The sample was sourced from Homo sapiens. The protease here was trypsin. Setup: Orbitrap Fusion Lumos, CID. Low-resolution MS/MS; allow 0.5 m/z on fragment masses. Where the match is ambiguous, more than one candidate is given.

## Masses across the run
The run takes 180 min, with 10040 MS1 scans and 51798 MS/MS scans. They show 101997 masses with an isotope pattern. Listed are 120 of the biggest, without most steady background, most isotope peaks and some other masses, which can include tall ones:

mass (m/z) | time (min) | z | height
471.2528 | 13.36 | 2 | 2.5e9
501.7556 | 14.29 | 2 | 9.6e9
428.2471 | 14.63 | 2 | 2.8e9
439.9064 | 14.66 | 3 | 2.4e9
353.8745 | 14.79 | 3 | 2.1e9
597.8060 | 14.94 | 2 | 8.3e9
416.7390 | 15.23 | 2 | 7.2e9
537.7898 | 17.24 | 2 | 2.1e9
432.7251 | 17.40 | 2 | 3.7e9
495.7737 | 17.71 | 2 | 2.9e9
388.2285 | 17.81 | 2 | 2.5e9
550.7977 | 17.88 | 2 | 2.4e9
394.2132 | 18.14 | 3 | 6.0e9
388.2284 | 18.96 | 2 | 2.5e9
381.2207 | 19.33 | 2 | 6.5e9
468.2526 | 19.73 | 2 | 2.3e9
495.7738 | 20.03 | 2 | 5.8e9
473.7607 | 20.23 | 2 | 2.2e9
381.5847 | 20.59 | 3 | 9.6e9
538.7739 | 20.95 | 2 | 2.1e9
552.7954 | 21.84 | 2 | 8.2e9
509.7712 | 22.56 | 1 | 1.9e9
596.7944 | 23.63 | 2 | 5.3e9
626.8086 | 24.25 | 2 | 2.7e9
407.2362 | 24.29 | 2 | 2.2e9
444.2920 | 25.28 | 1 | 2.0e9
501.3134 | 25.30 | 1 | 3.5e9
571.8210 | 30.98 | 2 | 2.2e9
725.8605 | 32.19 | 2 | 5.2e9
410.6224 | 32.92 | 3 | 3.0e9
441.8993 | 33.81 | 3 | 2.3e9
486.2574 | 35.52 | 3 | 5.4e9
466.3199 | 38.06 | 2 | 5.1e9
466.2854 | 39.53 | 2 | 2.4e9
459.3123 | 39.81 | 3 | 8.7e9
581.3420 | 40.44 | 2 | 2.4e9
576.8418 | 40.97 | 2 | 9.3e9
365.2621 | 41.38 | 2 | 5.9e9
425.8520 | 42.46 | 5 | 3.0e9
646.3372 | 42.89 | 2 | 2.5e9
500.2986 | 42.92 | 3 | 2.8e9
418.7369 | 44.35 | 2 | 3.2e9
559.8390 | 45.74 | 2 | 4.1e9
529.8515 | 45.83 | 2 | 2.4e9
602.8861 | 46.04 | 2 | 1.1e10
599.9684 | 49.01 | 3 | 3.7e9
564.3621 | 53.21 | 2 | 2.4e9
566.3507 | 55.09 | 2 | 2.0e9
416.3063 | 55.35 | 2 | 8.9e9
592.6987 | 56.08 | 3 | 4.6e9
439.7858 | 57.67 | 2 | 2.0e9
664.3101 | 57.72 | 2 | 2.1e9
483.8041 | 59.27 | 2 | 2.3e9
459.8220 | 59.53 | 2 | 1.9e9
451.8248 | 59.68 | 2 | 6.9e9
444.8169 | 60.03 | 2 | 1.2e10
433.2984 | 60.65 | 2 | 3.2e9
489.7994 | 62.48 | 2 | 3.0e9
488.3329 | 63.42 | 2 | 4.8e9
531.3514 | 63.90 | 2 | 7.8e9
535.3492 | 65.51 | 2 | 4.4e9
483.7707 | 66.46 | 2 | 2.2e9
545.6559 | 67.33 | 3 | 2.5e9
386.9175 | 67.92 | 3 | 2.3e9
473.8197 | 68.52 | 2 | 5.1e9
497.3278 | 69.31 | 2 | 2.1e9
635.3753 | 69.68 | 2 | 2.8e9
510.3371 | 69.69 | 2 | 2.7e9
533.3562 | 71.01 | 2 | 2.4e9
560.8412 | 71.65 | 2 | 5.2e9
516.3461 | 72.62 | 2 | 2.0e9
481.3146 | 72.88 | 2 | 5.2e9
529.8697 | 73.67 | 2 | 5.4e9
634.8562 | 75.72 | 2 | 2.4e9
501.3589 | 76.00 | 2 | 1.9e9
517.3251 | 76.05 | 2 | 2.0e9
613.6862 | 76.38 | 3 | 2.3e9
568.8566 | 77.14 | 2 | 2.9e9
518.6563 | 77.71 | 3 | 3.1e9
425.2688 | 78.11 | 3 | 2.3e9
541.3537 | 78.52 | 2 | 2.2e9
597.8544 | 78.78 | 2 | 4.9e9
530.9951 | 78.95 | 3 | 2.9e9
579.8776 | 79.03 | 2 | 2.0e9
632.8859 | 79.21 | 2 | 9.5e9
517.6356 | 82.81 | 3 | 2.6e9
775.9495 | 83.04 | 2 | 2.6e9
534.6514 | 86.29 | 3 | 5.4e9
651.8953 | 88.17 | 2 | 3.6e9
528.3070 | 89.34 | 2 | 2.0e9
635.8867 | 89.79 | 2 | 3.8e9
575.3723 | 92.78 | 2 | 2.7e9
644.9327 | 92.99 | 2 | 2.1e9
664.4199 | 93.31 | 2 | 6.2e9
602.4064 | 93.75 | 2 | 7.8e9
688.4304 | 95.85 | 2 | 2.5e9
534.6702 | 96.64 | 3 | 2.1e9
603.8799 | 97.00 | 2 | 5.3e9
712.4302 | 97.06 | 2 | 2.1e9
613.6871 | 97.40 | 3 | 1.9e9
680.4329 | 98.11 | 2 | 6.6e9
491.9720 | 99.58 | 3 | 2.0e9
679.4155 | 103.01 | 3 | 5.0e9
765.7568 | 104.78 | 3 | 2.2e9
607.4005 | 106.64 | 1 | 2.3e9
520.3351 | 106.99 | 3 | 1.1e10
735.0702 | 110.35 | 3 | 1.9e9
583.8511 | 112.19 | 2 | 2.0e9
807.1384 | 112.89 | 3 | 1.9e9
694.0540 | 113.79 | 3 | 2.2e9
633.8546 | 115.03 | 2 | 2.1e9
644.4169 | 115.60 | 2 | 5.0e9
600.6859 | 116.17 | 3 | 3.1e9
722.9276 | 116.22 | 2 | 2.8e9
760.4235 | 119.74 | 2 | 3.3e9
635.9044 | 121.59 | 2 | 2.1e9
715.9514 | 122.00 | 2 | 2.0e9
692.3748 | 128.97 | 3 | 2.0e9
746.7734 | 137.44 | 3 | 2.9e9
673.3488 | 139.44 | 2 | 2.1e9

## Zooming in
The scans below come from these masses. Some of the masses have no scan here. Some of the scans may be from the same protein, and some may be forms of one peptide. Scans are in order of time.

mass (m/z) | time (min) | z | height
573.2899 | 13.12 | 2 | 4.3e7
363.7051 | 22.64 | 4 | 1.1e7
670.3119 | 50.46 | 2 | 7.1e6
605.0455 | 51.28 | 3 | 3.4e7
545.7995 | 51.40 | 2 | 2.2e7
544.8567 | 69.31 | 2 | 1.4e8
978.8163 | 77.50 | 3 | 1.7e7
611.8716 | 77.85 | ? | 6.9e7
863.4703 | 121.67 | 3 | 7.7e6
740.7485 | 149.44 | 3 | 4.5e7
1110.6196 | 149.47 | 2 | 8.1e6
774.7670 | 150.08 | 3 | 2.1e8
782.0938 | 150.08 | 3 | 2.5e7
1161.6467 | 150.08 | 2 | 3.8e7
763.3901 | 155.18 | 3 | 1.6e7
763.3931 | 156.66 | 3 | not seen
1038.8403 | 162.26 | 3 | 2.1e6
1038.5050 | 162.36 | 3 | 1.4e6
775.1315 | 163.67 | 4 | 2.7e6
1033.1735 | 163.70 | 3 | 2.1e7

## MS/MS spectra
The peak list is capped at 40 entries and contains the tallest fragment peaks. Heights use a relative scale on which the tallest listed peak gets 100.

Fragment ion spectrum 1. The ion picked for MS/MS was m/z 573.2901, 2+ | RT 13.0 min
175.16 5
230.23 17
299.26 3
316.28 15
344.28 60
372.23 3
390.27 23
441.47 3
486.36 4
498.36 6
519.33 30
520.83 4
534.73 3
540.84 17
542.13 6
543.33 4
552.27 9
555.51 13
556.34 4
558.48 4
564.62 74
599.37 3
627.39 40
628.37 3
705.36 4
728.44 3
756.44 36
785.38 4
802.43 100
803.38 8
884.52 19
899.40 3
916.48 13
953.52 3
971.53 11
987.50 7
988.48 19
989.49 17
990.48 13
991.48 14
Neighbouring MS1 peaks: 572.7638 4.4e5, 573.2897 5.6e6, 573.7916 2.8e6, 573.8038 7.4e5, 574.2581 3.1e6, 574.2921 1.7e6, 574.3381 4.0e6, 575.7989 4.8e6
Annotated peaks: [(175.16, "y1"), (390.27, "y3"), (519.33, "y4"), (705.36, "y6"), (802.43, "y7"), (344.28, "b1"), (441.47, "b2"), (498.36, "b3"), (627.39, "b4"), (756.44, "b5"), (884.52, "b6"), (971.53, "b7"), (372.23, "y3-H2O"), (785.38, "y7-NH3"), (953.52, "b7-H2O"), (316.28, "a1"), (599.37, "a4"), (728.44, "a5"), (564.62, "parent-H2O²⁺"), (628.37, "b4 13C"), (803.38, "y7 13C")]
Likeliest peptide: (+229.16)-NPGEEQSR
Posterior probability: 99%
Not ruled out: none found
Source protein: Corepressor interacting with RBPJ 1 (CIR1, Q86X95)

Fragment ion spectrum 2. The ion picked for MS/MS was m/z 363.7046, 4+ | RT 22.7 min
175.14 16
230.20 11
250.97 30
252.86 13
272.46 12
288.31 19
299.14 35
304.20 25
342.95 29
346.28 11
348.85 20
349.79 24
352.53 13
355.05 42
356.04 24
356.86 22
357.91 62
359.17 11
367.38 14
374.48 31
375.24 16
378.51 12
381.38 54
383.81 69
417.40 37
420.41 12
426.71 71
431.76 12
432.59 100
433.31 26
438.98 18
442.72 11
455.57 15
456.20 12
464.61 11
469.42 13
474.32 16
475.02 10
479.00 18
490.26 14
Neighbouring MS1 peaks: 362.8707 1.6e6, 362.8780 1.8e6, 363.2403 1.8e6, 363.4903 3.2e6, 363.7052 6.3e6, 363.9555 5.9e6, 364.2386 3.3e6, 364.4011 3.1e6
Annotated peaks: [(175.14, "y1"), (304.20, "y2"), (417.40, "y3"), (288.31, "y5²⁺"), (426.71, "y7²⁺"), (475.02, "b6²⁺")]
Likeliest peptide: (+229.16)-IEELYASLER
Posterior probability: 75%
Not ruled out: another sequence or form - 25%
Source protein: Bridge-like lipid transfer protein family member 2 (BLTP2, Q14667), if the peptide is right

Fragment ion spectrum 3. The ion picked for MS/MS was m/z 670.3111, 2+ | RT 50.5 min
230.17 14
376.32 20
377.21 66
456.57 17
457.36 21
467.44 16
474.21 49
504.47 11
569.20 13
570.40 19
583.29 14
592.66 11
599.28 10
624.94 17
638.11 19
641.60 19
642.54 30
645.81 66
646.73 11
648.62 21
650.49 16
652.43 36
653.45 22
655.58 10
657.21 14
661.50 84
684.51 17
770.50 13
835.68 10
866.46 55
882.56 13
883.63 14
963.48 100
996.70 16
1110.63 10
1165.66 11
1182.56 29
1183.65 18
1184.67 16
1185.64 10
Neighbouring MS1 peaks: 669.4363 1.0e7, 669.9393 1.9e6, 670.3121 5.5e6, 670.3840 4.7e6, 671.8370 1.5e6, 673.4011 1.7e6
Annotated peaks: [(377.21, "y3"), (866.46, "y7"), (474.21, "b2"), (963.48, "b6"), (1165.66, "b8"), (569.20, "b3-H2O"), (661.50, "parent-H2O²⁺")]
Likeliest peptide: (+229.16)-EDIC(+57.02)TDAMR
Posterior probability: 85%
Not ruled out: another sequence or form - 15%
Source protein: Transmembrane protein 131-like (TMEM131L, A2VDJ0)

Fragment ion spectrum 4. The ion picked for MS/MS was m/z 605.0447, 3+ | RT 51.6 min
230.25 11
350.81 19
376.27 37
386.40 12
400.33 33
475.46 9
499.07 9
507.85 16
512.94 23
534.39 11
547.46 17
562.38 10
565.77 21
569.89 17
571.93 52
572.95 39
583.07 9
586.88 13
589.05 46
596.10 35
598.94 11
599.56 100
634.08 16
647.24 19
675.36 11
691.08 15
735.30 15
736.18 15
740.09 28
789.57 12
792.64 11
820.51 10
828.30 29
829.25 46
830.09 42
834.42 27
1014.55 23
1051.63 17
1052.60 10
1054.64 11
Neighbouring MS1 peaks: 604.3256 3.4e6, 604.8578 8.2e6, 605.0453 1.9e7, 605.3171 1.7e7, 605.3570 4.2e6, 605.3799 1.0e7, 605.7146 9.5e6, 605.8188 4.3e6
Annotated peaks: [(376.27, "y1"), (547.46, "y3"), (675.36, "y4"), (789.57, "y5"), (1014.55, "y7"), (507.85, "y7²⁺"), (350.81, "b2²⁺"), (400.33, "b3²⁺"), (512.94, "b5²⁺"), (569.89, "b6²⁺"), (634.08, "b7²⁺"), (691.08, "b8²⁺")]
Likeliest peptide: (+229.16)-IK(+229.16)VPQNQNGK(+229.16)
Posterior probability: 99%
Not ruled out: none found
Source protein: Nucleolin (NCL, P19338)

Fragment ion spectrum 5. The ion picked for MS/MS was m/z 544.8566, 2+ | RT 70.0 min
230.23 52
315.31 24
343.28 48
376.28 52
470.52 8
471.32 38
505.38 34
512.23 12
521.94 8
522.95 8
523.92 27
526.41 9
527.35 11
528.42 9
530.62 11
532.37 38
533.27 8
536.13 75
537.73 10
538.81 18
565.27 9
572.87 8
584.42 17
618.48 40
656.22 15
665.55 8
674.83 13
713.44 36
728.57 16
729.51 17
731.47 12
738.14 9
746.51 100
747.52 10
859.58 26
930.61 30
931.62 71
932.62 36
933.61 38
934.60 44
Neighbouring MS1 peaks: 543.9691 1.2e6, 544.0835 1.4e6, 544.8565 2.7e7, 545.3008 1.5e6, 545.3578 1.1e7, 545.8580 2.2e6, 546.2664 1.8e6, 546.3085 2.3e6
Annotated peaks: -
Likeliest peptide: none found

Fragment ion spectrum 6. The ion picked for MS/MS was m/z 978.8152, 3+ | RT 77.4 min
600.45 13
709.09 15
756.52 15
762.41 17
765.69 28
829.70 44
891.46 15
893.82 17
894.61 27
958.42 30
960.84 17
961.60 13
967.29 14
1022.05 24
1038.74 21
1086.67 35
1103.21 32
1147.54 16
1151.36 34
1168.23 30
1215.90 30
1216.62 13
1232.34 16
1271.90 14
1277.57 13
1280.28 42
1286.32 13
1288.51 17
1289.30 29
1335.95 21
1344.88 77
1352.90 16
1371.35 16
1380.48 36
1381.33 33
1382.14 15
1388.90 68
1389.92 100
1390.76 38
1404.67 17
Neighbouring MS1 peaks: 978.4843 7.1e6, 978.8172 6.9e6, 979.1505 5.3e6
Annotated peaks: [(762.41, "y6"), (891.46, "y7"), (1147.54, "y9"), (1404.67, "y11"), (1038.74, "y15²⁺"), (1103.21, "y16²⁺"), (1232.34, "y18²⁺"), (1288.51, "y19²⁺"), (600.45, "b3"), (709.09, "b8²⁺"), (765.69, "b9²⁺"), (829.70, "b10²⁺"), (958.42, "b12²⁺"), (1022.05, "b13²⁺"), (1086.67, "b14²⁺"), (1151.36, "b15²⁺"), (1280.28, "b17²⁺"), (1344.88, "b18²⁺"), (1380.48, "b19²⁺"), (1335.95, "b18-H2O²⁺"), (1371.35, "b19-H2O²⁺"), (1215.90, "b16²⁺ or b6")]
Likeliest peptide: (+229.16)-QLEEEK(+229.16)NSLQEQQEEEEEAR via the M+1 peak
Posterior probability: 90%
Not ruled out: none found
Source protein: Myosin-10 (MYH10, P35580)

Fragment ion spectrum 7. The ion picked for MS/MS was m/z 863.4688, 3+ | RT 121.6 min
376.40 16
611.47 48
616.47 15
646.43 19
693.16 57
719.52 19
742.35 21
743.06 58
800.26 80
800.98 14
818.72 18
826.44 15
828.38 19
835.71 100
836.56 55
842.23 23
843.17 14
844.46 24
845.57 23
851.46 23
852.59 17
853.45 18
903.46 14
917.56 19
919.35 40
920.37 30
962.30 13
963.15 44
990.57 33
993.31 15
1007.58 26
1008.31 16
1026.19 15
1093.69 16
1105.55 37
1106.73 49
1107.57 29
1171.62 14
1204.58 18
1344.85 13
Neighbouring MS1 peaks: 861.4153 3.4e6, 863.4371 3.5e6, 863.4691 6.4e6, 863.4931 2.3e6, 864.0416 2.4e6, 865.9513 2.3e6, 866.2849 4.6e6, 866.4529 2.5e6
Annotated peaks: [(919.35, "y8"), (990.57, "y9"), (1105.55, "y10"), (1204.58, "y11"), (611.47, "b9²⁺"), (693.16, "b10²⁺"), (742.35, "b11²⁺"), (800.26, "b12²⁺"), (835.71, "b13²⁺"), (844.46, "y7-H2O"), (826.44, "b13-H2O²⁺"), (903.46, "b15-H2O²⁺"), (920.37, "y8 13C")]
Likeliest peptide: (+229.16)-RIGQPTLLLYVDAGPETMTQR
Posterior probability: 90%
Not ruled out: none found
Source protein: Adenylate kinase isoenzyme 1 (AK1, P00568)

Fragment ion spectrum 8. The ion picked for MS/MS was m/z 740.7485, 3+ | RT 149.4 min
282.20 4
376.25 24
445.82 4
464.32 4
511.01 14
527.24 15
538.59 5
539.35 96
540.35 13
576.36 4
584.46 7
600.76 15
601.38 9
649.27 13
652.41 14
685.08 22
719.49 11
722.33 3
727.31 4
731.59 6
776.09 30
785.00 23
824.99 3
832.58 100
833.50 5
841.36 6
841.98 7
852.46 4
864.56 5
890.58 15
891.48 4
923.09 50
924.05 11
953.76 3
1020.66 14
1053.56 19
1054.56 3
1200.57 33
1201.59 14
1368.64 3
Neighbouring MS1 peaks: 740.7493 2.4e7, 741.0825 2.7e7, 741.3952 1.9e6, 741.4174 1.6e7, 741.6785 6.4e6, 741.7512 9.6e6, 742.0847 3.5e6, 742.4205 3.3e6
Annotated peaks: [(376.25, "y1"), (539.35, "y2"), (652.41, "y3"), (852.46, "y5"), (1020.66, "y7"), (511.01, "y7²⁺"), (584.46, "y8²⁺"), (890.58, "b6"), (445.82, "b6²⁺"), (1053.56, "b7"), (527.24, "b7²⁺"), (1200.57, "b8"), (600.76, "b8²⁺"), (649.27, "b9²⁺"), (1368.64, "b10"), (685.08, "b10²⁺"), (785.00, "b12²⁺"), (841.36, "b13²⁺"), (923.09, "b14²⁺"), (776.09, "b12-H2O²⁺"), (832.58, "b13-H2O²⁺"), (540.35, "y2 13C"), (891.48, "b6 13C"), (1054.56, "b7 13C"), (1201.59, "b8 13C")]
Likeliest peptide: (+229.16)-DIFEGVYFPAISLYK(+229.16)
Posterior probability: 99%
Not ruled out: none found
Source protein: Set1/Ash2 histone methyltransferase complex subunit ASH2 (ASH2L, Q9UBL3)

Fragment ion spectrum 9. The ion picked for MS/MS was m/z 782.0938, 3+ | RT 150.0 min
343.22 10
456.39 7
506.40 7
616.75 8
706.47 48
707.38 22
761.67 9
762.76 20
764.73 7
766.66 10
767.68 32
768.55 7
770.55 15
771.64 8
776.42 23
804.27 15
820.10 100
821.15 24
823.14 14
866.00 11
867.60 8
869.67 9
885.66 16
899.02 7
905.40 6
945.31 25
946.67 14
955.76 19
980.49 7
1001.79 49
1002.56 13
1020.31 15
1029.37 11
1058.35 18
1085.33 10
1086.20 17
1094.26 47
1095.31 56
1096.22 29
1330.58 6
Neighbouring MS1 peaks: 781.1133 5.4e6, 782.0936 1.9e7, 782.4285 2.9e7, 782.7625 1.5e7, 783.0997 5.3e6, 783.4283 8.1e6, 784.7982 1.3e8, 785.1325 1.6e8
Annotated peaks: [(706.47, "y6"), (945.31, "y17²⁺"), (1001.79, "y18²⁺"), (343.22, "b1"), (456.39, "b2"), (885.66, "b7"), (762.76, "b12²⁺"), (820.10, "b13²⁺"), (869.67, "b14²⁺"), (905.40, "b15²⁺"), (955.76, "b16²⁺"), (1029.37, "b17²⁺"), (804.27, "y7-NH3"), (867.60, "b7-H2O"), (980.49, "b8-H2O"), (946.67, "b16-H2O²⁺"), (1020.31, "b17-H2O²⁺"), (616.75, "y10-NH3²⁺ or y10-H2O²⁺"), (776.42, "parent-H2O³⁺"), (707.38, "y6 13C")]
Likeliest peptide: (+229.16)-LIGLSATLPNYEDVATFLR with a sodium ion in place of a proton (+21.982 Da); the site is not settled
Posterior probability: 40%
Not ruled out: another sequence or form - 60%
Source protein: U5 small nuclear ribonucleoprotein 200 kDa helicase (SNRNP200, O75643), if the peptide is right

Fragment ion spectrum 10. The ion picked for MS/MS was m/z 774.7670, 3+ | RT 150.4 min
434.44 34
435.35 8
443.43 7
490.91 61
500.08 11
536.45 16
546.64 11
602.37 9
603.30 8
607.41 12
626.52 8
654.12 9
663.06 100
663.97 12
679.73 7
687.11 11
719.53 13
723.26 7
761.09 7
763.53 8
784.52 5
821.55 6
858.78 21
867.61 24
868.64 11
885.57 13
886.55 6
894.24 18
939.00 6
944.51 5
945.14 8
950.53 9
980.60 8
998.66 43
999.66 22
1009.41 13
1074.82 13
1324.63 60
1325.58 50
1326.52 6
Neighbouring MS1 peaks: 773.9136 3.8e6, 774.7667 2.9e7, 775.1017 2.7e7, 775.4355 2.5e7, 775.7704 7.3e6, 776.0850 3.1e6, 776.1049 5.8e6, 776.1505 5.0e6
Annotated peaks: [(536.45, "y4"), (607.41, "y5"), (821.55, "y7"), (950.53, "y8"), (1324.63, "y11"), (663.06, "y11²⁺"), (719.53, "y12²⁺"), (626.52, "b4"), (784.52, "b6"), (885.57, "b7"), (443.43, "b7²⁺"), (998.66, "b8"), (500.08, "b8²⁺"), (687.11, "b11²⁺"), (858.78, "b14²⁺"), (894.24, "b15²⁺"), (944.51, "b16²⁺"), (1074.82, "b18²⁺"), (761.09, "y13-H2O²⁺"), (867.61, "b7-H2O"), (980.60, "b8-H2O"), (868.64, "b7-H2O 13C"), (886.55, "b7 13C"), (999.66, "b8 13C"), (1325.58, "y11 13C")]
Likeliest peptide: (+229.16)-LIGLSATLPNYEDVATFLR
Posterior probability: 99%
Not ruled out: none found
Source protein: U5 small nuclear ribonucleoprotein 200 kDa helicase (SNRNP200, O75643)

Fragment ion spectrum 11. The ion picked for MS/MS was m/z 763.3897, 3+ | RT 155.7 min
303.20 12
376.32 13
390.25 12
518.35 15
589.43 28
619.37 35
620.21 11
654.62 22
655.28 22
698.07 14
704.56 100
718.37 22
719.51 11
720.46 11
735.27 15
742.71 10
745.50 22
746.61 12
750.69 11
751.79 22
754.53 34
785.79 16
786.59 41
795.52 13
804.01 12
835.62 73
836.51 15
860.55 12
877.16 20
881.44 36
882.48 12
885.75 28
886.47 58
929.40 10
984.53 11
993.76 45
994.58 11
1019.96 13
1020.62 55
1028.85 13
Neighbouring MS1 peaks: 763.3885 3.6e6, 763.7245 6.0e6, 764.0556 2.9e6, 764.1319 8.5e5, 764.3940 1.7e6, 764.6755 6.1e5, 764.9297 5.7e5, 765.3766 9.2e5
Annotated peaks: [(303.20, "y3"), (390.25, "y4"), (518.35, "y5"), (619.37, "y6"), (718.37, "y7"), (881.44, "y8"), (860.55, "b6"), (589.43, "b9²⁺"), (655.28, "b10²⁺"), (704.56, "b11²⁺"), (785.79, "b12²⁺"), (835.62, "b13²⁺"), (993.76, "b16²⁺"), (877.16, "b14-H2O²⁺"), (984.53, "b16-H2O²⁺"), (620.21, "y6 13C"), (719.51, "y7 13C"), (882.48, "y8 13C")]
Likeliest peptide: (+229.16)-LEGFALMADMVYVTQSAGR
Posterior probability: 90%
Not ruled out: none found
Source protein: U5 small nuclear ribonucleoprotein 200 kDa helicase (SNRNP200, O75643)

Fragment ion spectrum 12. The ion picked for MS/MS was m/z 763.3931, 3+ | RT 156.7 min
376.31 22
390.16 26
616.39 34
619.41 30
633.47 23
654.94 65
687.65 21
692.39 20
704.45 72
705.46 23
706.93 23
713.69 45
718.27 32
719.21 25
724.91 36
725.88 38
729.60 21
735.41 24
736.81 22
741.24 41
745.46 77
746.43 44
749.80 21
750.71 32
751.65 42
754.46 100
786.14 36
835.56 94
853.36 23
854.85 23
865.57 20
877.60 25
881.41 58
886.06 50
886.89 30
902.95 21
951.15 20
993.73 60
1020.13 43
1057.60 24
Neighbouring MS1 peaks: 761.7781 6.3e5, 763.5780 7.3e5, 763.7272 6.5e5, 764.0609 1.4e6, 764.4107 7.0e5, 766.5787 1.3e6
Same precursor as scan 11. Shared peaks include that scan's b11²⁺, b12²⁺, b13²⁺, b16²⁺, y4, y6, y7 and y8.
Annotated peaks: [(390.16, "y4"), (619.41, "y6"), (718.27, "y7"), (881.41, "y8"), (654.94, "b10²⁺"), (704.45, "b11²⁺"), (786.14, "b12²⁺"), (835.56, "b13²⁺"), (886.06, "b14²⁺"), (993.73, "b16²⁺"), (1057.60, "b18²⁺"), (1020.13, "b17-H2O²⁺")]
Likeliest peptide: (+229.16)-LEGFALMADMVYVTQSAGR
Posterior probability: 60%
Not ruled out: another sequence or form - 40%
Source protein: U5 small nuclear ribonucleoprotein 200 kDa helicase (SNRNP200, O75643), if the peptide is right

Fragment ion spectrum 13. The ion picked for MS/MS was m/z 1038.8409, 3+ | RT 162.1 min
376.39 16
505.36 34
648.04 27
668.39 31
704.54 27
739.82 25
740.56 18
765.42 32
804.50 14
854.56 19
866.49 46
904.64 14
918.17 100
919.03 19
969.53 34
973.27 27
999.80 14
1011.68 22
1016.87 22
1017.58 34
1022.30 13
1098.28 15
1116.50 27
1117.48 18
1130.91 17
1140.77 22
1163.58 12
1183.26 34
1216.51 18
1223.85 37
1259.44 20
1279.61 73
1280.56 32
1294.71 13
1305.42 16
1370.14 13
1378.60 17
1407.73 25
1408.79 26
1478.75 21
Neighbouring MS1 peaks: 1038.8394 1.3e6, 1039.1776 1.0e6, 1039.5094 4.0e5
Annotated peaks: [(376.39, "y1"), (505.36, "y2"), (668.39, "y3"), (854.56, "y4"), (969.53, "y5"), (1116.50, "y6"), (1279.61, "y7"), (1378.60, "y8"), (765.42, "b4"), (866.49, "b5"), (1294.71, "b9"), (648.04, "b9²⁺"), (1407.73, "b10"), (704.54, "b10²⁺"), (1478.75, "b11"), (739.82, "b11²⁺"), (804.50, "b12²⁺"), (918.17, "b14²⁺"), (999.80, "b15²⁺"), (1130.91, "b17²⁺"), (1223.85, "b18²⁺"), (1305.42, "b19²⁺"), (1117.48, "y6 13C"), (1280.56, "y7 13C"), (1408.79, "b10 13C")]
Likeliest peptide: (+229.16)-C(+57.02)VYITPMEALAEQVYM(+15.99)DWYEK(+229.16) via the M+1 peak
Posterior probability: 98%
Not ruled out: none found
Source protein: U5 small nuclear ribonucleoprotein 200 kDa helicase (SNRNP200, O75643)

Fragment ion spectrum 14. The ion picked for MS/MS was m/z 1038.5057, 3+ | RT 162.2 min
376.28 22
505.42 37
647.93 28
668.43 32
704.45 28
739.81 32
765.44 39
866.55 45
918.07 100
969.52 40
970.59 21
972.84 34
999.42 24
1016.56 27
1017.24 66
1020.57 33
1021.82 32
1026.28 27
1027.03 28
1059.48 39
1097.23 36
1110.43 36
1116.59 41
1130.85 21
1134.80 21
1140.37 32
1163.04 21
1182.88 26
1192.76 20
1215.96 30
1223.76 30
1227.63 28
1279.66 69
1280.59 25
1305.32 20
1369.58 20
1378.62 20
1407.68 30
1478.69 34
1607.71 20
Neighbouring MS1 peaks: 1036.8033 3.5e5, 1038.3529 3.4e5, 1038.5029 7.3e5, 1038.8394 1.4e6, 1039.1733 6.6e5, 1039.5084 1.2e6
Annotated peaks: [(376.28, "y1"), (505.42, "y2"), (668.43, "y3"), (969.52, "y5"), (1116.59, "y6"), (1279.66, "y7"), (1378.62, "y8"), (765.44, "b4"), (866.55, "b5"), (647.93, "b9²⁺"), (1407.68, "b10"), (704.45, "b10²⁺"), (1478.69, "b11"), (739.81, "b11²⁺"), (1607.71, "b12"), (918.07, "b14²⁺"), (999.42, "b15²⁺"), (1130.85, "b17²⁺"), (1305.32, "b19²⁺"), (1369.58, "b20²⁺"), (1223.76, "b18²⁺ or b8"), (970.59, "y5 13C"), (1280.59, "y7 13C")]
Likeliest peptide: (+229.16)-C(+57.02)VYITPMEALAEQVYM(+15.99)DWYEK(+229.16)
Posterior probability: 99%
Not ruled out: none found
Source protein: U5 small nuclear ribonucleoprotein 200 kDa helicase (SNRNP200, O75643)

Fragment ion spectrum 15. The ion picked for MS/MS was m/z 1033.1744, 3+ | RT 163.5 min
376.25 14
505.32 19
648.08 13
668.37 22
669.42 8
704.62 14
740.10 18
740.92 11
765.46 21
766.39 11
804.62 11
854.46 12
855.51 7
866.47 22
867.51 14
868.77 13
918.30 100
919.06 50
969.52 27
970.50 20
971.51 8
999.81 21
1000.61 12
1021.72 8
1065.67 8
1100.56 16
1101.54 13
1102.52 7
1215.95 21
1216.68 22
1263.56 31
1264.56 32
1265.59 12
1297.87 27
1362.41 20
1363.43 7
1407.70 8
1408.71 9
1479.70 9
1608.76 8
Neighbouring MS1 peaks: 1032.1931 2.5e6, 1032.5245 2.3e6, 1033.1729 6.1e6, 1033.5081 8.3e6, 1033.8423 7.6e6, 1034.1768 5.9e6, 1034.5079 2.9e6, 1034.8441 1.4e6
Relative to scan 14, this peptide measures about 15.99 Da lighter. Shared peaks include that scan's b10²⁺, b11²⁺, b14²⁺, b15²⁺, y1, y2, y3 and y5. Moved by the same mass: that scan's y6 to 1100.56, y7 to 1263.56.
Annotated peaks: [(376.25, "y1"), (505.32, "y2"), (668.37, "y3"), (854.46, "y4"), (969.52, "y5"), (1100.56, "y6"), (1263.56, "y7"), (765.46, "b4"), (866.47, "b5"), (1407.70, "b10"), (704.62, "b10²⁺"), (740.10, "b11²⁺"), (804.62, "b12²⁺"), (868.77, "b13²⁺"), (918.30, "b14²⁺"), (999.81, "b15²⁺"), (1215.95, "b18²⁺"), (669.42, "y3 13C"), (766.39, "b4 13C"), (855.51, "y4 13C"), (867.51, "b5 13C"), (970.50, "y5 13C"), (1101.54, "y6 13C")]
Likeliest peptide: (+229.16)-C(+57.02)VYITPMEALAEQVYMDWYEK(+229.16)
Posterior probability: 99%
Not ruled out: none found
Source protein: U5 small nuclear ribonucleoprotein 200 kDa helicase (SNRNP200, O75643)

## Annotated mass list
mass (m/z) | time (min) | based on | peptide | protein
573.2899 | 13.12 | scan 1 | (+229.16)-NPGEEQSR | CIR1
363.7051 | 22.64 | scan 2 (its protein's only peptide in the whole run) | (+229.16)-IEELYASLER (uncertain) | BLTP2, if the peptide is right (rests on one peptide)
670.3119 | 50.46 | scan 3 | (+229.16)-EDIC(+57.02)TDAMR | TMEM131L
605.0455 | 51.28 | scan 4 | (+229.16)-IK(+229.16)VPQNQNGK(+229.16) | NCL
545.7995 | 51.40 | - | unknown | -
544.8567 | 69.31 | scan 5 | unknown | -
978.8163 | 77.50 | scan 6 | (+229.16)-QLEEEK(+229.16)NSLQEQQEEEEEAR via the M+1 peak | MYH10
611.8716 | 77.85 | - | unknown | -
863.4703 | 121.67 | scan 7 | (+229.16)-RIGQPTLLLYVDAGPETMTQR | AK1
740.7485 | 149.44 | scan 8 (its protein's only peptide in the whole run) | (+229.16)-DIFEGVYFPAISLYK(+229.16) | ASH2L (rests on one peptide)
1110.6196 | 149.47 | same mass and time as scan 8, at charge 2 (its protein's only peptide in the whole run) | (+229.16)-DIFEGVYFPAISLYK(+229.16) | ASH2L (rests on one peptide)
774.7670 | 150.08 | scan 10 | (+229.16)-LIGLSATLPNYEDVATFLR | SNRNP200
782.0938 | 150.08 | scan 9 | (+229.16)-LIGLSATLPNYEDVATFLR, carrying a sodium ion in place of a proton (+21.982 Da) at an undetermined site (only a guess) | SNRNP200, if the peptide is right
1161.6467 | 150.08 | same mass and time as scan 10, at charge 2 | (+229.16)-LIGLSATLPNYEDVATFLR | SNRNP200
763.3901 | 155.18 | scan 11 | (+229.16)-LEGFALMADMVYVTQSAGR | SNRNP200
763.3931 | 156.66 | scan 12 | (+229.16)-LEGFALMADMVYVTQSAGR (uncertain) | SNRNP200, if the peptide is right
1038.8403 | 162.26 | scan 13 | (+229.16)-C(+57.02)VYITPMEALAEQVYM(+15.99)DWYEK(+229.16) via the M+1 peak | SNRNP200
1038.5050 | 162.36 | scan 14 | (+229.16)-C(+57.02)VYITPMEALAEQVYM(+15.99)DWYEK(+229.16) | SNRNP200
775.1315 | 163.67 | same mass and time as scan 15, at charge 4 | (+229.16)-C(+57.02)VYITPMEALAEQVYMDWYEK(+229.16) | SNRNP200
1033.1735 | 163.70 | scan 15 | (+229.16)-C(+57.02)VYITPMEALAEQVYMDWYEK(+229.16) | SNRNP200

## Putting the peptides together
- Scans 10, 11, 13, 14 and 15: 3 peptides of U5 small nuclear ribonucleoprotein 200 kDa helicase (SNRNP200, O75643). These scans cover residues 648-666, 1072-1090 and 1376-1396 of its 2136 residues. Scans 9 and 12 may belong here too.